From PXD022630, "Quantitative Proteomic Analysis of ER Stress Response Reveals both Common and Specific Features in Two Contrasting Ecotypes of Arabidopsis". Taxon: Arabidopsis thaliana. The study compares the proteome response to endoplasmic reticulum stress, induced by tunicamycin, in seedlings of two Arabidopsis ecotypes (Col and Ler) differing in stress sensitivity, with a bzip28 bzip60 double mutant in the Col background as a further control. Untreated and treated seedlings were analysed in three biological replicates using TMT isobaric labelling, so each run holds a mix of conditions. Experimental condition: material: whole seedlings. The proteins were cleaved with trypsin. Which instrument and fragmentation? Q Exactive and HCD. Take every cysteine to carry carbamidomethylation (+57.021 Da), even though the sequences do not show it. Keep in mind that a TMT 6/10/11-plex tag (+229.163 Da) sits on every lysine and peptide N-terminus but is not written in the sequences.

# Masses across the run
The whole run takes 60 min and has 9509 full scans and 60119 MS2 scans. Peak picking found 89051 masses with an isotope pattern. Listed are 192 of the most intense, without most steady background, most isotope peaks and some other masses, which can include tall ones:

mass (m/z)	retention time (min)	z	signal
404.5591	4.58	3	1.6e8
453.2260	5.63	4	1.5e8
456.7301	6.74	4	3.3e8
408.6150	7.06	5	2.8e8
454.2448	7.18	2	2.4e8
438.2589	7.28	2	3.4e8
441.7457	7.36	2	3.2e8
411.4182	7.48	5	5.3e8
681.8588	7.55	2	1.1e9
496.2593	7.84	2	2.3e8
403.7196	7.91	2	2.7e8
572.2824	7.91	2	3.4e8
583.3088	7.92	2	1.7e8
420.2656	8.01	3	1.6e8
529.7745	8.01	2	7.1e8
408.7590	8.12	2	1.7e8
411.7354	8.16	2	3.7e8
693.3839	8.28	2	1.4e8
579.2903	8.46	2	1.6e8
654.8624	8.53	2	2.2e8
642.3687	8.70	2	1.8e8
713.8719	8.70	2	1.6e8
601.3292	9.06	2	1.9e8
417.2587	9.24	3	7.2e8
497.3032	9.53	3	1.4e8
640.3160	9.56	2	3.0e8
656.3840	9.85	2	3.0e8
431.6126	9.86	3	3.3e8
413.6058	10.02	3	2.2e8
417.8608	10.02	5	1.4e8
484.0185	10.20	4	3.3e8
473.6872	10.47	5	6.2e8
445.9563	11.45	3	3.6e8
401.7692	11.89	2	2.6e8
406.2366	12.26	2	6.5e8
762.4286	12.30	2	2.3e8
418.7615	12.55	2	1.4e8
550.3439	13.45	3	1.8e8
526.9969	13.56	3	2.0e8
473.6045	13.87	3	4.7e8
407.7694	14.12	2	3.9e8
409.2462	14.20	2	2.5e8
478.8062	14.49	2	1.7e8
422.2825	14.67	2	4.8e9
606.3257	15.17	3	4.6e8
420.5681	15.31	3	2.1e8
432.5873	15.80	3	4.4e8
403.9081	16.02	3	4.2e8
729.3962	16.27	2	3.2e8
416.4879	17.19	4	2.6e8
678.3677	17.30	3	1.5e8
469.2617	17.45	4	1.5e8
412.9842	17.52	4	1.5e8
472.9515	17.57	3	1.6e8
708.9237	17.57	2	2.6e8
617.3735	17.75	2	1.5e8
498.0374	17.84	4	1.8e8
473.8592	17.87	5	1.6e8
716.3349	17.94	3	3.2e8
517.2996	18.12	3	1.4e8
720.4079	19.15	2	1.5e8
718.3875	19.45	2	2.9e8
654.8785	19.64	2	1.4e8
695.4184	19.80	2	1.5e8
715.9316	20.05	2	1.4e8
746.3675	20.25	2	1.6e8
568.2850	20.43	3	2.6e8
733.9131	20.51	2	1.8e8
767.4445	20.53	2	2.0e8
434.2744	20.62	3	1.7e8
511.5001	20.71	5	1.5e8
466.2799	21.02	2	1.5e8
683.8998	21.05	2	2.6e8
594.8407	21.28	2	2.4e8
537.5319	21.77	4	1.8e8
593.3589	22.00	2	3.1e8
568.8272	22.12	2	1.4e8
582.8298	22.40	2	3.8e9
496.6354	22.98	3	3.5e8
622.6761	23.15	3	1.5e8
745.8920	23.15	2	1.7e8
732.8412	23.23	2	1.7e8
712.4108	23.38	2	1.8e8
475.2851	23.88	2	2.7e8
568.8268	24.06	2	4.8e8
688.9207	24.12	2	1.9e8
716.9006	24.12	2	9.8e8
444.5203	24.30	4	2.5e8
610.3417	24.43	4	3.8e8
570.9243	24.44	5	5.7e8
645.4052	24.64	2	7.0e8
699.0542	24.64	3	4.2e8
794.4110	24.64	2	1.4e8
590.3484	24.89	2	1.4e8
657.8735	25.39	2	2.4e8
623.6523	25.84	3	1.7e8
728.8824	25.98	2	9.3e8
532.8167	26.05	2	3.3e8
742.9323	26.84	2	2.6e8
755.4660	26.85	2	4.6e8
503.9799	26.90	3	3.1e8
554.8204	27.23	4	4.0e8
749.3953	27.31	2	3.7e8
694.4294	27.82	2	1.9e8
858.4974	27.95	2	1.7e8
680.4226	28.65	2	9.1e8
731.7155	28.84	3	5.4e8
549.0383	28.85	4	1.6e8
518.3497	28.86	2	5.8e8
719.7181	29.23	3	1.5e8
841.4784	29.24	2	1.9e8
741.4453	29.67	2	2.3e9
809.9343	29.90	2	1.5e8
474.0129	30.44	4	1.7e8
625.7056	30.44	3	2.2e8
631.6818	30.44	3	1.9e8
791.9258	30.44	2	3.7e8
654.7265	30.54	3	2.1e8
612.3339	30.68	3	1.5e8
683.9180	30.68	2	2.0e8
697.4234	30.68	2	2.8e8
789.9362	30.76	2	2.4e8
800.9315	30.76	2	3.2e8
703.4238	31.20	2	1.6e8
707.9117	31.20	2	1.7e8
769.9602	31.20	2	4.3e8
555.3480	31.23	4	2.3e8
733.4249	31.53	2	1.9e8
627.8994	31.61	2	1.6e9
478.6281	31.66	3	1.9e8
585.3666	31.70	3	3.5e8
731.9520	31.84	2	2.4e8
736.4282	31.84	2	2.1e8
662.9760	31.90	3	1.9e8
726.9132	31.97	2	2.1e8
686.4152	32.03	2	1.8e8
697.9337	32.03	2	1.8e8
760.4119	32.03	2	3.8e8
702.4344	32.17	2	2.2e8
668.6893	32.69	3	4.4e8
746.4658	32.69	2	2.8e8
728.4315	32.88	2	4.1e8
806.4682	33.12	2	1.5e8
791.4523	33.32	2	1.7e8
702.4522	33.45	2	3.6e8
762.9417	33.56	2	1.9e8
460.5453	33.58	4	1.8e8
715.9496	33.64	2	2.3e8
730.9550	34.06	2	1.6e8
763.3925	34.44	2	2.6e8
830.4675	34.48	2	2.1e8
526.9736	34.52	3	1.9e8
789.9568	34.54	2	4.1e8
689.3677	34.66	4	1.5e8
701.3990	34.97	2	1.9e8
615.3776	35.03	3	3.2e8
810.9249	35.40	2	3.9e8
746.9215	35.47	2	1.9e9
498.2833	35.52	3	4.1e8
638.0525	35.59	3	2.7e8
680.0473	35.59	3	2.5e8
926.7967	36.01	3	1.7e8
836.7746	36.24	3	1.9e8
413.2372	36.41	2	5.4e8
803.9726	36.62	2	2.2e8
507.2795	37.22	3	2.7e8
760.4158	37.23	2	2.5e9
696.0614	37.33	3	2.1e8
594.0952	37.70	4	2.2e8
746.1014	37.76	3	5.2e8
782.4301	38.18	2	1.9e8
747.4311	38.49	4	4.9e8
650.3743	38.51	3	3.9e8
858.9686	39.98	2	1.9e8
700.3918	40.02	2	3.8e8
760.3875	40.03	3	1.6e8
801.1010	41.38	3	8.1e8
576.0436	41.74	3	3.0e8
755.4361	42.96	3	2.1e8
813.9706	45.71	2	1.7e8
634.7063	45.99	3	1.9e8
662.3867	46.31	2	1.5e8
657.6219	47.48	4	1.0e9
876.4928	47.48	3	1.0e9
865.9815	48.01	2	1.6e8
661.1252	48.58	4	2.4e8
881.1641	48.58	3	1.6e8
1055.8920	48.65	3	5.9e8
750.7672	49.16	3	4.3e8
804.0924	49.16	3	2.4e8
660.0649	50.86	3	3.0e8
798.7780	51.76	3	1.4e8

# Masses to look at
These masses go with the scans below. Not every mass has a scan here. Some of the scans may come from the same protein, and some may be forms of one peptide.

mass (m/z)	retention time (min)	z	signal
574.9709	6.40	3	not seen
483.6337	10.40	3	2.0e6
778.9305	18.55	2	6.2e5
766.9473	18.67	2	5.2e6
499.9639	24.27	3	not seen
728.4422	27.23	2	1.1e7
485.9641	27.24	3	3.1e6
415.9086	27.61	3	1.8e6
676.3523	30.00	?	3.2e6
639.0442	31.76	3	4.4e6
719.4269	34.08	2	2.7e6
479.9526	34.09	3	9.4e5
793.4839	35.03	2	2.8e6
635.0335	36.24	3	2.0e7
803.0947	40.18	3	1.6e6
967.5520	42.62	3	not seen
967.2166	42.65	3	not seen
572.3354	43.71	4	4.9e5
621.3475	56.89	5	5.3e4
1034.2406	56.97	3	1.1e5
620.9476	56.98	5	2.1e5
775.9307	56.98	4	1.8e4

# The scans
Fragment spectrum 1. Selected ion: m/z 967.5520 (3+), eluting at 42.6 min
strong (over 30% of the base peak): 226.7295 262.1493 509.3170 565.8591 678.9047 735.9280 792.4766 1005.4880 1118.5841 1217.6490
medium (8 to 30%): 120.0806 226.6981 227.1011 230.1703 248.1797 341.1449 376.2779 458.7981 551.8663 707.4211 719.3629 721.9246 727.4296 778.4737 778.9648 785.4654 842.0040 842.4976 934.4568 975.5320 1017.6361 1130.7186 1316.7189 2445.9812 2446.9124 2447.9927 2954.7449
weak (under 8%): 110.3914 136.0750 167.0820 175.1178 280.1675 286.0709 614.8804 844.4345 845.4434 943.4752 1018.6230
What it could be:
1. SKLETLPENIVVIASQTQLDSR selected as M+1, very high, 99%
From: AAA+ ATPase domain-containing protein (At4g02480, A0A178UYB6)
Marked peaks: 175.1178 y1, 262.1493 y2, 719.3629 y6, 934.4568 y8, 1005.4880 y9, 1118.5841 y10, 1217.6490 y11, 1316.7189 y12, 458.7981 b4++, 1017.6361 b5, 509.3170 b5++, 1130.7186 b6, 565.8591 b6++, 678.9047 b8++, 735.9280 b9++, 792.4766 b10++, 842.0040 b11++, 227.1011 int. PE, 341.1449 int. PEN, 230.1703 tag ion, 842.4976 b11++ 13C, 1018.6230 b5 13C

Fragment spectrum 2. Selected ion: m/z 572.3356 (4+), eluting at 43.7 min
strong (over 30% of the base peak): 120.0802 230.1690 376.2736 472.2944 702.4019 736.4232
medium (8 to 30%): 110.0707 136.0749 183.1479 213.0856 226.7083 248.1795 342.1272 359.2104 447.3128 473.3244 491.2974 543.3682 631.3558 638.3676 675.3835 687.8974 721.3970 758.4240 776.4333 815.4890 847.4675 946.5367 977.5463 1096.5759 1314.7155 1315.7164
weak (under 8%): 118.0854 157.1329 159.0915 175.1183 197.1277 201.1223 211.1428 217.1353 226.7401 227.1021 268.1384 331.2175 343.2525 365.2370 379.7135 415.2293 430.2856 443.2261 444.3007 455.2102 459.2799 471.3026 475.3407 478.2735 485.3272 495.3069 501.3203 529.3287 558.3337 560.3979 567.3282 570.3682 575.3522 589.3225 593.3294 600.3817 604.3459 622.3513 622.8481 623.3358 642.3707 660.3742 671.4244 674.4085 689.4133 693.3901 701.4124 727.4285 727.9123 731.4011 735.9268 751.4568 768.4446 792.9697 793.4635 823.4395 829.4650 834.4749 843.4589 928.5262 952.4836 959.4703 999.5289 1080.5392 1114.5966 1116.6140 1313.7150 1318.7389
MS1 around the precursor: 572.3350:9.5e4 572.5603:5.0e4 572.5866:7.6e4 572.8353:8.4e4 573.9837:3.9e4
What it could be:
1. ELVMLPLQRPELFDK, very high, 99%
From: AAA+ ATPase domain-containing protein (At4g02480, A0A178UYB6)
Marked peaks: 376.2736 y1, 491.2974 y2, 638.3676 y3, 751.4568 y4, 977.5463 y6, 567.3282 y7++, 631.3558 y8++, 687.8974 y9++, 736.4232 y10++, 792.9697 y11++, 359.2104 b1, 472.2944 b2, 702.4019 b4, 815.4890 b5, 768.4446 b11++, 1116.6140 y7-NH3, 622.3513 y8-H2O++, 622.8481 y8-NH3++, 727.9123 y10-NH3++, 331.2175 a1, 444.3007 a2, 543.3682 a3, 674.4085 a4, 183.1479 int. LP-CO, 211.1428 int. LP, 227.1021 int. PE, 495.3069 int. PLQR, 721.3970 int. PLQRPE, 120.0802 imm(F), 230.1690 tag ion, 793.4635 y11++ 13C

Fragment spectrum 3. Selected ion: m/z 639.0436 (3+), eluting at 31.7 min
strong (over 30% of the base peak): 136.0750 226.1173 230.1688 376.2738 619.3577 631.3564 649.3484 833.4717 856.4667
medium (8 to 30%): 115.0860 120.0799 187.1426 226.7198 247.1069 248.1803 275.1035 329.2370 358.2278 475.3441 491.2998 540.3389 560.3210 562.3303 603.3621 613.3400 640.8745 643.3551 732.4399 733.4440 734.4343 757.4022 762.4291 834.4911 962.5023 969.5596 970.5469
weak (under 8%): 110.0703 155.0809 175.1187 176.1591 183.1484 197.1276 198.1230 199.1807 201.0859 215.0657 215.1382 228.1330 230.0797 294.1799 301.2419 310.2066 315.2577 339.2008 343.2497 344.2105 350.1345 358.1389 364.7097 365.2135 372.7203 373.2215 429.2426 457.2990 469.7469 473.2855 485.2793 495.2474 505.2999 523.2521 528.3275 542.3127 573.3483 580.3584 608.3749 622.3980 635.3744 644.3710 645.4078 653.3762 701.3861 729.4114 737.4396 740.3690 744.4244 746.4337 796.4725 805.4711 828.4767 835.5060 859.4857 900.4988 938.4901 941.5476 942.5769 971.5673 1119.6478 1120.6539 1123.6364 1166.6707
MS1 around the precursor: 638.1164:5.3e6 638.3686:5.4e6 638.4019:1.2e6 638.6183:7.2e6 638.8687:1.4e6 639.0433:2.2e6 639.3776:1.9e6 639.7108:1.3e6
What it could be:
1. VSGSAPQLITIGADK, very high, 99%
From: Transducin/WD40 repeat-like superfamily protein (TWD40-2, F4KIH8)
Marked peaks: 376.2738 y1, 491.2998 y2, 562.3303 y3, 619.3577 y4, 732.4399 y5, 329.2370 b1, 473.2855 b3, 560.3210 b4, 631.3564 b5, 856.4667 b7, 969.5596 b8, 542.3127 b4-H2O, 301.2419 a1, 603.3621 a5, 828.4767 a7, 941.5476 a8, 339.2008 int. PQL, 230.1688 tag ion, 970.5469 b8 13C

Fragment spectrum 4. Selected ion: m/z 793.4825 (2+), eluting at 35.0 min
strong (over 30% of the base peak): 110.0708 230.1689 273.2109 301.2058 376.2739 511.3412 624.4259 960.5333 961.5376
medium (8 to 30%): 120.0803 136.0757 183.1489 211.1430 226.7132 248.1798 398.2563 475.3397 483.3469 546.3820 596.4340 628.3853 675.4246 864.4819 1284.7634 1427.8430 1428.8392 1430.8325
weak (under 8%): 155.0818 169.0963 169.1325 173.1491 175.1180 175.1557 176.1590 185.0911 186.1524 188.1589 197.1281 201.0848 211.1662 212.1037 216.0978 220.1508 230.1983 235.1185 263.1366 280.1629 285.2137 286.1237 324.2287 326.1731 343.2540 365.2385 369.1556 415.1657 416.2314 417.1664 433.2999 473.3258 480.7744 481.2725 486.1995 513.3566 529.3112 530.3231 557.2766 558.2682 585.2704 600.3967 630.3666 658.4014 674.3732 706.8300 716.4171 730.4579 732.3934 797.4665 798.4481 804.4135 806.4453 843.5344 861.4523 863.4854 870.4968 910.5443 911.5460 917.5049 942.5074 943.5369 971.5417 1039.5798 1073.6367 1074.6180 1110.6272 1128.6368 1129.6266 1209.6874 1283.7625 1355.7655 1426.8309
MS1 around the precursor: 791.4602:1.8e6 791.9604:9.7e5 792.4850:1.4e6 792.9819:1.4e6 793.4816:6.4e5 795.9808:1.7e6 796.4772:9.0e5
What it could be:
1. APLIPGMEAVK selected as M+2, very high, 99%
From: Homoserine kinase (AT9943_LOCUS6936, A0A7G2E8Y2)
Marked peaks: 376.2739 y1, 475.3397 y2, 546.3820 y3, 675.4246 y4, 806.4453 y5, 863.4854 y6, 960.5333 y7, 480.7744 y7++, 1073.6367 y8, 1283.7625 y10, 301.2058 b1, 398.2563 b2, 511.3412 b3, 624.4259 b4, 658.4014 y4-NH3, 942.5074 y7-H2O, 943.5369 y7-NH3, 273.2109 a1, 483.3469 a3, 596.4340 a4, 286.1237 int. PGM, 324.2287 int. PLI, 415.1657 int. PGME, 486.1995 int. PGMEA, 585.2704 int. PGMEAV, 230.1689 tag ion, 481.2725 y7++ 13C, 864.4819 y6 13C, 961.5376 y7 13C, 1284.7634 y10 13C

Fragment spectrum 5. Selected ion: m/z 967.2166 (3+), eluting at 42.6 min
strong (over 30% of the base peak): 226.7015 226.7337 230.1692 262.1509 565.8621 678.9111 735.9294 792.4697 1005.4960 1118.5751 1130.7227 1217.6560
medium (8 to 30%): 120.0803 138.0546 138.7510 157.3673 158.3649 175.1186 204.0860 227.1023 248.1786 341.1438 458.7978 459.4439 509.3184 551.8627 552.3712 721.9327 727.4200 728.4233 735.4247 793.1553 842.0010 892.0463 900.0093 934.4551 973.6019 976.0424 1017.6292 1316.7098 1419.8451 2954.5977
What it could be:
1. SKLETLPENIVVIASQTQLDSR, very high, 99%
From: AAA+ ATPase domain-containing protein (At4g02480, A0A178UYB6)
Marked peaks: 175.1186 y1, 262.1509 y2, 934.4551 y8, 1005.4960 y9, 1118.5751 y10, 1217.6560 y11, 1316.7098 y12, 458.7978 b4++, 1017.6292 b5, 509.3184 b5++, 1130.7227 b6, 565.8621 b6++, 678.9111 b8++, 735.9294 b9++, 792.4697 b10++, 842.0010 b11++, 727.4200 b9-NH3++, 227.1023 int. PE, 341.1438 int. PEN, 230.1692 tag ion

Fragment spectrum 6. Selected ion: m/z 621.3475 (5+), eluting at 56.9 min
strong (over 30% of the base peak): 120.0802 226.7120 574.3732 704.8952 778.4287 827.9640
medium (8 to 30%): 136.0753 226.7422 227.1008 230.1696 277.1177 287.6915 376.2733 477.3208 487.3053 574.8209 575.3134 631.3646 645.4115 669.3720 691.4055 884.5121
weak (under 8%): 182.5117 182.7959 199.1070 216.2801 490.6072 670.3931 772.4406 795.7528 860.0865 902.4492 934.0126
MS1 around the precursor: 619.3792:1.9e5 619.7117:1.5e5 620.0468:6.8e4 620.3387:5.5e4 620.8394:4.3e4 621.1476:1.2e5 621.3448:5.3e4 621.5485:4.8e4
What it could be:
1. FPSDKDLFFVLVSPEFEAPTK selected as M+2, very high, 99%
From: Homoserine kinase (AT9943_LOCUS6936, A0A7G2E8Y2)
Marked peaks: 376.2733 y1, 477.3208 y2, 574.3732 y3, 287.6915 y3++, 645.4115 y4, 574.8209 b6++, 631.3646 b7++, 704.8952 b8++, 778.4287 b9++, 827.9640 b10++, 884.5121 b11++, 199.1070 int. PT, 227.1008 int. PE, 277.1177 int. EF, 120.0802 imm(F), 230.1696 tag ion, 575.3134 b6++ 13C

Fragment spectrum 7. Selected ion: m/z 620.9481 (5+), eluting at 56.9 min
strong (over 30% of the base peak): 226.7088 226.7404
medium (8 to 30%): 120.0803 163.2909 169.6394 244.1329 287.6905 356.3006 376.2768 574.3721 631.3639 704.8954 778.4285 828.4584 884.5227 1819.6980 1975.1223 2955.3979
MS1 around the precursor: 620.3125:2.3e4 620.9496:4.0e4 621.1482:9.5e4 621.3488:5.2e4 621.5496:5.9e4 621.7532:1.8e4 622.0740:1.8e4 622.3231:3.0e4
What it could be:
1. FPSDKDLFFVLVSPEFEAPTK, high, 90%
From: Homoserine kinase (AT9943_LOCUS6936, A0A7G2E8Y2)
Marked peaks: 376.2768 y1, 574.3721 y3, 287.6905 y3++, 631.3639 b7++, 704.8954 b8++, 778.4285 b9++, 884.5227 b11++, 120.0803 imm(F)

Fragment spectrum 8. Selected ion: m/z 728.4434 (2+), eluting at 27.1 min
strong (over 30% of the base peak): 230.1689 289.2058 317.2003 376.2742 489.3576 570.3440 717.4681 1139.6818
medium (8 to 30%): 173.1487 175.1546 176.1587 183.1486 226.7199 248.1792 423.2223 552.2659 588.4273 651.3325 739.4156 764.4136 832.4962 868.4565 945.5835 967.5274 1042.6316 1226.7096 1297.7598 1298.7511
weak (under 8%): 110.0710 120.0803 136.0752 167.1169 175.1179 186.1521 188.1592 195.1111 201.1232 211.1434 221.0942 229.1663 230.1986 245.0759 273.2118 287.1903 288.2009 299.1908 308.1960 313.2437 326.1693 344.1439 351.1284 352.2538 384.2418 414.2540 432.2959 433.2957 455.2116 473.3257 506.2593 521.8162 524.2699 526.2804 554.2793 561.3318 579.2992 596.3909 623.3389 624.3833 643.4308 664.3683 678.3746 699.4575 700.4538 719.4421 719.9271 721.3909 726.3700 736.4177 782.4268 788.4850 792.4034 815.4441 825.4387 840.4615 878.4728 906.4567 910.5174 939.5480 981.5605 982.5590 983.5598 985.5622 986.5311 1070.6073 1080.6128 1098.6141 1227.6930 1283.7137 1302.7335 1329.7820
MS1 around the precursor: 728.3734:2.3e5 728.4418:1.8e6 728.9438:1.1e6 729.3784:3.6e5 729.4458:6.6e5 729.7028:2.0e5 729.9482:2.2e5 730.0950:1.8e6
What it could be:
1. SPPIDEVIK, very high, 99%
From: Importin subunit alpha-4 (IMPA4, O80480)
Marked peaks: 376.2742 y1, 489.3576 y2, 588.4273 y3, 717.4681 y4, 832.4962 y5, 945.5835 y6, 1042.6316 y7, 521.8162 y7++, 1139.6818 y8, 570.3440 y8++, 317.2003 b1, 414.2540 b2, 624.3833 b4, 739.4156 b5, 868.4565 b6, 967.5274 b7, 1080.6128 b8, 699.4575 y4-H2O, 289.2058 a1, 596.3909 a4, 840.4615 a6, 719.4421 precursor-H2O++, 719.9271 precursor-NH3++, 167.1169 int. PP-CO, 183.1486 int. PI-CO, 195.1111 int. PP, 211.1434 int. PI, 245.0759 int. DE, 308.1960 int. PPI, 326.1693 int. PID, 344.1439 int. DEV, 423.2223 int. PPID, 455.2116 int. PIDE, 552.2659 int. PPIDE, 554.2793 int. PIDEV, 651.3325 int. PPIDEV, 230.1689 tag ion
Further peaks fit a co-eluting peptide: AYDFVSQEIR [z=2] - 175.1179 y1, 288.2009 y2, 579.2992 b3, 726.3700 b4, 825.4387 b5, 878.4728 y7

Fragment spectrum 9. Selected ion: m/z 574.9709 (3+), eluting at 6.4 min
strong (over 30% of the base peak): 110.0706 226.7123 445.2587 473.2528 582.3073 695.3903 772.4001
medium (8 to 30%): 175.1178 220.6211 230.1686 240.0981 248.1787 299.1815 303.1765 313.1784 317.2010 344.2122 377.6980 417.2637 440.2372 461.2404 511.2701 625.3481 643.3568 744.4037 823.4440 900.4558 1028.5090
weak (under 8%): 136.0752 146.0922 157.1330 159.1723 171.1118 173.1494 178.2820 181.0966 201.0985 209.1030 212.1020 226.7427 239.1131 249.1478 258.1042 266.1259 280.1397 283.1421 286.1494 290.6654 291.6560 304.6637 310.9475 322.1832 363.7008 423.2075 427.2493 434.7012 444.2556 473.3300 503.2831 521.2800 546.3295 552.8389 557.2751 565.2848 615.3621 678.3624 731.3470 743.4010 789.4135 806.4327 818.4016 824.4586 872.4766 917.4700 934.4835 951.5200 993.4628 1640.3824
What it could be:
1. SQPTEQQLAAHQR, very high, 99%
From: ARF guanine-nucleotide exchange factor GNOM (GN, Q42510)
Marked peaks: 175.1178 y1, 303.1765 y2, 440.2372 y3, 220.6211 y3++, 511.2701 y4, 582.3073 y5, 291.6560 y5++, 695.3903 y6, 823.4440 y7, 317.2010 b1, 445.2587 b2, 643.3568 b4, 772.4001 b5, 900.4558 b6, 1028.5090 b7, 286.1494 y2-NH3, 423.2075 y3-NH3, 565.2848 y5-NH3, 283.1421 y5-NH3++, 678.3624 y6-NH3, 934.4835 y8-NH3, 427.2493 b2-H2O, 625.3481 b4-H2O, 417.2637 a2, 615.3621 a4, 744.4037 a5, 209.1030 int. AH, 240.0981 int. EQ-H2O, 258.1042 int. EQ, 266.1259 int. HQ, 280.1397 int. AAH, 110.0706 imm(H), 230.1686 tag ion, 824.4586 y7 13C

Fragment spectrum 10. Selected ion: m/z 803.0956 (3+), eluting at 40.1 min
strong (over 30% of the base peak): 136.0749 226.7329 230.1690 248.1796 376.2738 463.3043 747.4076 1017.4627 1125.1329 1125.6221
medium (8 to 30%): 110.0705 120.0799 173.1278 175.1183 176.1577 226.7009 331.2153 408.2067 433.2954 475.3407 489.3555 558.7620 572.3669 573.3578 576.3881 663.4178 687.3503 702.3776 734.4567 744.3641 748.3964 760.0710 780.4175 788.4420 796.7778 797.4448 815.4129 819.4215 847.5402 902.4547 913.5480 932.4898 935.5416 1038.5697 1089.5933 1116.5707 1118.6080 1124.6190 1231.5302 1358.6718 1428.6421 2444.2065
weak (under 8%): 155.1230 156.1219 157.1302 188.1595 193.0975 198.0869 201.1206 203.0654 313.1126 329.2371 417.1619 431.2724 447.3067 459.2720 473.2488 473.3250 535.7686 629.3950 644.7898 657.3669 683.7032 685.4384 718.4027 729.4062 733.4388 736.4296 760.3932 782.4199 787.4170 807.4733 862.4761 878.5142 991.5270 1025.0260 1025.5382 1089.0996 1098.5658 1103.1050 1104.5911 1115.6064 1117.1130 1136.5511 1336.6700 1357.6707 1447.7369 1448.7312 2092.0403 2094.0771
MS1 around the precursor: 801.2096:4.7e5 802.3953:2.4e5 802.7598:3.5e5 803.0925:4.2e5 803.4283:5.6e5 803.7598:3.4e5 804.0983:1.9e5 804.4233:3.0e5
What it could be:
1. AGDVDGASDVDGASILASLSK selected as M+1, very high, 99%
From: AAA+ ATPase domain-containing protein (At4g02480, A0A178UYB6)
Marked peaks: 376.2738 y1, 463.3043 y2, 576.3881 y3, 663.4178 y4, 734.4567 y5, 847.5402 y6, 1025.0260 y19++, 473.2488 b3, 687.3503 b5, 744.3641 b6, 815.4129 b7, 902.4547 b8, 1017.4627 b9, 787.4170 y14-H2O++, 1428.6421 b14-H2O, 417.1619 int. SDVD, 230.1690 tag ion, 1025.5382 y19++ 13C

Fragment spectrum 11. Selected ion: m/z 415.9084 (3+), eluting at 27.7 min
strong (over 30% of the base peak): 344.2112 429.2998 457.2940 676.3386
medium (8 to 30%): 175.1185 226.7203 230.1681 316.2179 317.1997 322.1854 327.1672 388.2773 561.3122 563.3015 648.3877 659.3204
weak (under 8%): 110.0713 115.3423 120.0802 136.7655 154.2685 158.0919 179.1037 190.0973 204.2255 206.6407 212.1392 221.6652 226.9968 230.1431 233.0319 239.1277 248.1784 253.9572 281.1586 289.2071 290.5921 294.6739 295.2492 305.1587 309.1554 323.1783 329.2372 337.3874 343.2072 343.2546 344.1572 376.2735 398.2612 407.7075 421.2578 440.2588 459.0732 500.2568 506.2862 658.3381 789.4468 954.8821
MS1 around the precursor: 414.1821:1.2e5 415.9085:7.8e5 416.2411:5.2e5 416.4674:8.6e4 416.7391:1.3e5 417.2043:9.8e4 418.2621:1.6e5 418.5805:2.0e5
What it could be:
1. NILDCILR, very high, 99%
From: ARF guanine-nucleotide exchange factor GNOM (GN, Q42510)
Marked peaks: 175.1185 y1, 561.3122 y4, 281.1586 y4++, 676.3386 y5, 344.2112 b1, 457.2940 b2, 158.0919 y1-NH3, 658.3381 y5-H2O, 659.3204 y5-NH3, 440.2588 b2-NH3, 316.2179 a1, 429.2998 a2, 230.1681 tag ion

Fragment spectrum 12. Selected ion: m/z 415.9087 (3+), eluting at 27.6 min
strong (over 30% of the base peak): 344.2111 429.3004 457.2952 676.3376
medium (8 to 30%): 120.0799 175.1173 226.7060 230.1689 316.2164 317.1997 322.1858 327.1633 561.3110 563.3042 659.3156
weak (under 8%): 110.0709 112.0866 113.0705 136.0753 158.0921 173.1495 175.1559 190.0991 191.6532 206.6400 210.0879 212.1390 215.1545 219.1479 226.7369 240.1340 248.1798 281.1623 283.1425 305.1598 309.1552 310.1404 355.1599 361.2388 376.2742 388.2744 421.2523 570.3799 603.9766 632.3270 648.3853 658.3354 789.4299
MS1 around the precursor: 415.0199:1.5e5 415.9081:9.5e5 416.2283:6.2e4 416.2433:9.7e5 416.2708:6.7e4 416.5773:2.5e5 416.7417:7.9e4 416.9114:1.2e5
The same precursor as scan 11 and at about the same time. The peaks in common include scan 11's b1, b2, y1, y4, y4++ and y5.
What it could be:
1. NILDCILR, very high, 99%
From: ARF guanine-nucleotide exchange factor GNOM (GN, Q42510)
Marked peaks: 175.1173 y1, 561.3110 y4, 281.1623 y4++, 676.3376 y5, 789.4299 y6, 344.2111 b1, 457.2952 b2, 570.3799 b3, 158.0921 y1-NH3, 658.3354 y5-H2O, 659.3156 y5-NH3, 316.2164 a1, 429.3004 a2, 112.0866 imm(R-NH3), 230.1689 tag ion

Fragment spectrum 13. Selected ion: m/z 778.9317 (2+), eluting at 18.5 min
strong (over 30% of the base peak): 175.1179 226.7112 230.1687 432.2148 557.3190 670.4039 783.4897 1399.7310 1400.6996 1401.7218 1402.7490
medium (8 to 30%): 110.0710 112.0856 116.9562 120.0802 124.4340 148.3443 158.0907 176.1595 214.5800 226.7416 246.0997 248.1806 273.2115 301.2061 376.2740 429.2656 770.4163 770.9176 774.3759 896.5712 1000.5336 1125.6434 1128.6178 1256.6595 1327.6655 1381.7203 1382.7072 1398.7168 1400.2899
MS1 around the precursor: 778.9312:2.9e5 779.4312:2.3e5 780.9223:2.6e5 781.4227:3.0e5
What it could be:
1. AQQLLLNDQER, very high, 99%
From: Chaperone DnaJ-domain superfamily protein (At5g22080, Q9C580)
Marked peaks: 175.1179 y1, 432.2148 y3, 774.3759 y6, 1000.5336 y8, 1128.6178 y9, 1256.6595 y10, 301.2061 b1, 429.2656 b2, 557.3190 b3, 670.4039 b4, 783.4897 b5, 896.5712 b6, 1125.6434 b8, 158.0907 y1-NH3, 273.2115 a1, 770.4163 precursor-NH3++, 112.0856 imm(R-NH3), 230.1687 tag ion, 770.9176 precursor-NH3++ 13C

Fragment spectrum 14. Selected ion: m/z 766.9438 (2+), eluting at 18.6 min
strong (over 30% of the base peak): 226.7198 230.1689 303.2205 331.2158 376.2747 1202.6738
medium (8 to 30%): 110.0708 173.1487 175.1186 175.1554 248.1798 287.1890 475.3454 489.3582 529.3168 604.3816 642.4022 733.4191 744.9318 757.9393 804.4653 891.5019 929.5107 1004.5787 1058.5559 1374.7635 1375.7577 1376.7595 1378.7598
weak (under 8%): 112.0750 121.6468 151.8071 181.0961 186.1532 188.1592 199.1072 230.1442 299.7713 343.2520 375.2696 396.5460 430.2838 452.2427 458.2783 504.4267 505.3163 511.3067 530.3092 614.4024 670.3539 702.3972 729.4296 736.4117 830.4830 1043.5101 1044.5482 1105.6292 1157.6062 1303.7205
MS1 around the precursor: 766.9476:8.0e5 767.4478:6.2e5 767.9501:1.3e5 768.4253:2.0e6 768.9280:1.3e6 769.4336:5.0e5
What it could be:
1. TPTISAEEVK, very high, 99%
From: NusB/RsmB/TIM44 domain-containing protein (At4g26370, A0A654FSY8)
Marked peaks: 376.2747 y1, 475.3454 y2, 604.3816 y3, 733.4191 y4, 804.4653 y5, 891.5019 y6, 1004.5787 y7, 1105.6292 y8, 1202.6738 y9, 331.2158 b1, 529.3168 b3, 642.4022 b4, 729.4296 b5, 929.5107 b7, 1058.5559 b8, 1157.6062 b9, 511.3067 b3-H2O, 303.2205 a1, 614.4024 a4, 757.9393 precursor-H2O++, 181.0961 int. PT-H2O, 199.1072 int. PT, 230.1689 tag ion

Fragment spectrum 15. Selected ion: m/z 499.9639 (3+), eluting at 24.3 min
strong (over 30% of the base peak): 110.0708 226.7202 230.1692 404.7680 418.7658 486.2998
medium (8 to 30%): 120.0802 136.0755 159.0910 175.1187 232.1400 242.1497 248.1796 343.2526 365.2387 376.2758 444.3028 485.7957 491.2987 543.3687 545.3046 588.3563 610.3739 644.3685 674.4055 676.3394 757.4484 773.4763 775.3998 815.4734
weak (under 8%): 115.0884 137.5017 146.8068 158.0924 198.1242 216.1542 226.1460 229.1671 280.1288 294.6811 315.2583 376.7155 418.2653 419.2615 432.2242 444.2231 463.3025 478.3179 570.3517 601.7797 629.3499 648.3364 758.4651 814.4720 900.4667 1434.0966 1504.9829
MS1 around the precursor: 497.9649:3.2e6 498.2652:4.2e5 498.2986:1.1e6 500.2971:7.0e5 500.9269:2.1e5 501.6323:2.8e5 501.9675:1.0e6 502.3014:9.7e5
What it could be:
1. ISLMVHPDK, very high, 99%
From: Chaperone DnaJ-domain superfamily protein (At5g22080, Q9C580)
Marked peaks: 376.2758 y1, 491.2987 y2, 588.3563 y3, 294.6811 y3++, 343.2526 b1, 543.3687 b3, 674.4055 b4, 773.4763 b5, 570.3517 y3-H2O, 315.2583 a1, 110.0708 imm(H), 230.1692 tag ion

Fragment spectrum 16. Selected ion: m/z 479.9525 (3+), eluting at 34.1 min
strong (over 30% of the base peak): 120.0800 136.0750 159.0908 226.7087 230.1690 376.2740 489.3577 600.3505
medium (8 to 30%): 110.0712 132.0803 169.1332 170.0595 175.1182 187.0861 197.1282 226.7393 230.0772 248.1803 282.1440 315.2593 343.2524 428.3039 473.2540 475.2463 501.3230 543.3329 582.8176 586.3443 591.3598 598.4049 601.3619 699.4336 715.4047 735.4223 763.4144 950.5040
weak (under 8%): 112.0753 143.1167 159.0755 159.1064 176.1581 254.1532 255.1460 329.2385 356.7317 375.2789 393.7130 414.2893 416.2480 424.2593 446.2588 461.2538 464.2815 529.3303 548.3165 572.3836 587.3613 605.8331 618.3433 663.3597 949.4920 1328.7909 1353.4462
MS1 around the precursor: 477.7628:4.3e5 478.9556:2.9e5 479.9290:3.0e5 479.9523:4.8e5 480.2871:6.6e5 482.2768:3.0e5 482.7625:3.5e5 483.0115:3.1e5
What it could be:
1. LAEGYWLK, very high, 99%
From: GPI transamidase subunit PIG-U (AN1_LOCUS1380, A0A654E959)
Marked peaks: 376.2740 y1, 489.3577 y2, 343.2524 b1, 414.2893 b2, 543.3329 b3, 600.3505 b4, 763.4144 b5, 949.4920 b6, 315.2593 a1, 735.4223 a5, 136.0750 imm(Y), 159.0908 imm(W), 230.1690 tag ion, 601.3619 b4 13C, 950.5040 b6 13C

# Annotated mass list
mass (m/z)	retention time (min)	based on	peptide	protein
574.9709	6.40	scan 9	SQPTEQQLAAHQR	GN
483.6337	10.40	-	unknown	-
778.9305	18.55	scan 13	AQQLLLNDQER	Chaperone DnaJ-domain superfamily protein (Q9C580)
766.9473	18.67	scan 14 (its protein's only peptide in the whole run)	TPTISAEEVK	NusB/RsmB/TIM44 domain-containing protein (A0A654FSY8) (rests on one peptide)
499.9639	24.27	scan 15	ISLMVHPDK	Chaperone DnaJ-domain superfamily protein (Q9C580)
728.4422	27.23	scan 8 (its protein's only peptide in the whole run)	SPPIDEVIK	IMPA4 (rests on one peptide)
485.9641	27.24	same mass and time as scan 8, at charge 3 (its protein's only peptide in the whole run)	SPPIDEVIK	IMPA4 (rests on one peptide)
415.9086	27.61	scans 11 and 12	NILDCILR	GN
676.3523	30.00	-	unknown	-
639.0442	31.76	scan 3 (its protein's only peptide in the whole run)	VSGSAPQLITIGADK	TWD40-2 (rests on one peptide)
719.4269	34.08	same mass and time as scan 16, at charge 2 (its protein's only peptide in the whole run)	LAEGYWLK	GPI transamidase subunit PIG-U (A0A654E959) (rests on one peptide)
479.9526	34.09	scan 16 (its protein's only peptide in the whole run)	LAEGYWLK	GPI transamidase subunit PIG-U (A0A654E959) (rests on one peptide)
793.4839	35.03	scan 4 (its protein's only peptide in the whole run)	APLIPGMEAVK selected as M+2	Homoserine kinase (A0A7G2E8Y2) (rests on one peptide)
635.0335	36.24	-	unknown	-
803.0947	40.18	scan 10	AGDVDGASDVDGASILASLSK selected as M+1	AAA+ ATPase domain-containing protein (A0A178UYB6)
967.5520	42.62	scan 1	SKLETLPENIVVIASQTQLDSR selected as M+1	AAA+ ATPase domain-containing protein (A0A178UYB6)
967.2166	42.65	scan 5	SKLETLPENIVVIASQTQLDSR	AAA+ ATPase domain-containing protein (A0A178UYB6)
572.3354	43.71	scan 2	ELVMLPLQRPELFDK	AAA+ ATPase domain-containing protein (A0A178UYB6)
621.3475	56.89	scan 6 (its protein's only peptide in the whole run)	FPSDKDLFFVLVSPEFEAPTK selected as M+2	Homoserine kinase (A0A7G2E8Y2) (rests on one peptide)
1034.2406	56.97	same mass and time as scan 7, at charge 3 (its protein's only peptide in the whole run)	FPSDKDLFFVLVSPEFEAPTK	Homoserine kinase (A0A7G2E8Y2) (rests on one peptide)
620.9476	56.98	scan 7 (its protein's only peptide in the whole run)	FPSDKDLFFVLVSPEFEAPTK	Homoserine kinase (A0A7G2E8Y2) (rests on one peptide)
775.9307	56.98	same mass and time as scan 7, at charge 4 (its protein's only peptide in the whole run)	FPSDKDLFFVLVSPEFEAPTK	Homoserine kinase (A0A7G2E8Y2) (rests on one peptide)

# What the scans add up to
- Scans 1, 2, 5 and 10: 3 peptides of AAA+ ATPase domain-containing protein (At4g02480, A0A178UYB6). These scans cover residues 279-299, 743-764 and 977-991 of its 1265 residues.
- Scans 4, 6 and 7: 2 peptides of Homoserine kinase (AT9943_LOCUS6936, A0A7G2E8Y2). These scans cover residues 1135-1155 and 1207-1217 of its 1286 residues.
- Scans 9, 11 and 12: 2 peptides of ARF guanine-nucleotide exchange factor GNOM (GN, Q42510). These scans cover residues 893-900 and 969-981 of its 1451 residues.
- Scans 13 and 15: 2 peptides of Chaperone DnaJ-domain superfamily protein (At5g22080, Q9C580). These scans cover residues 61-69 and 85-95 of its 246 residues.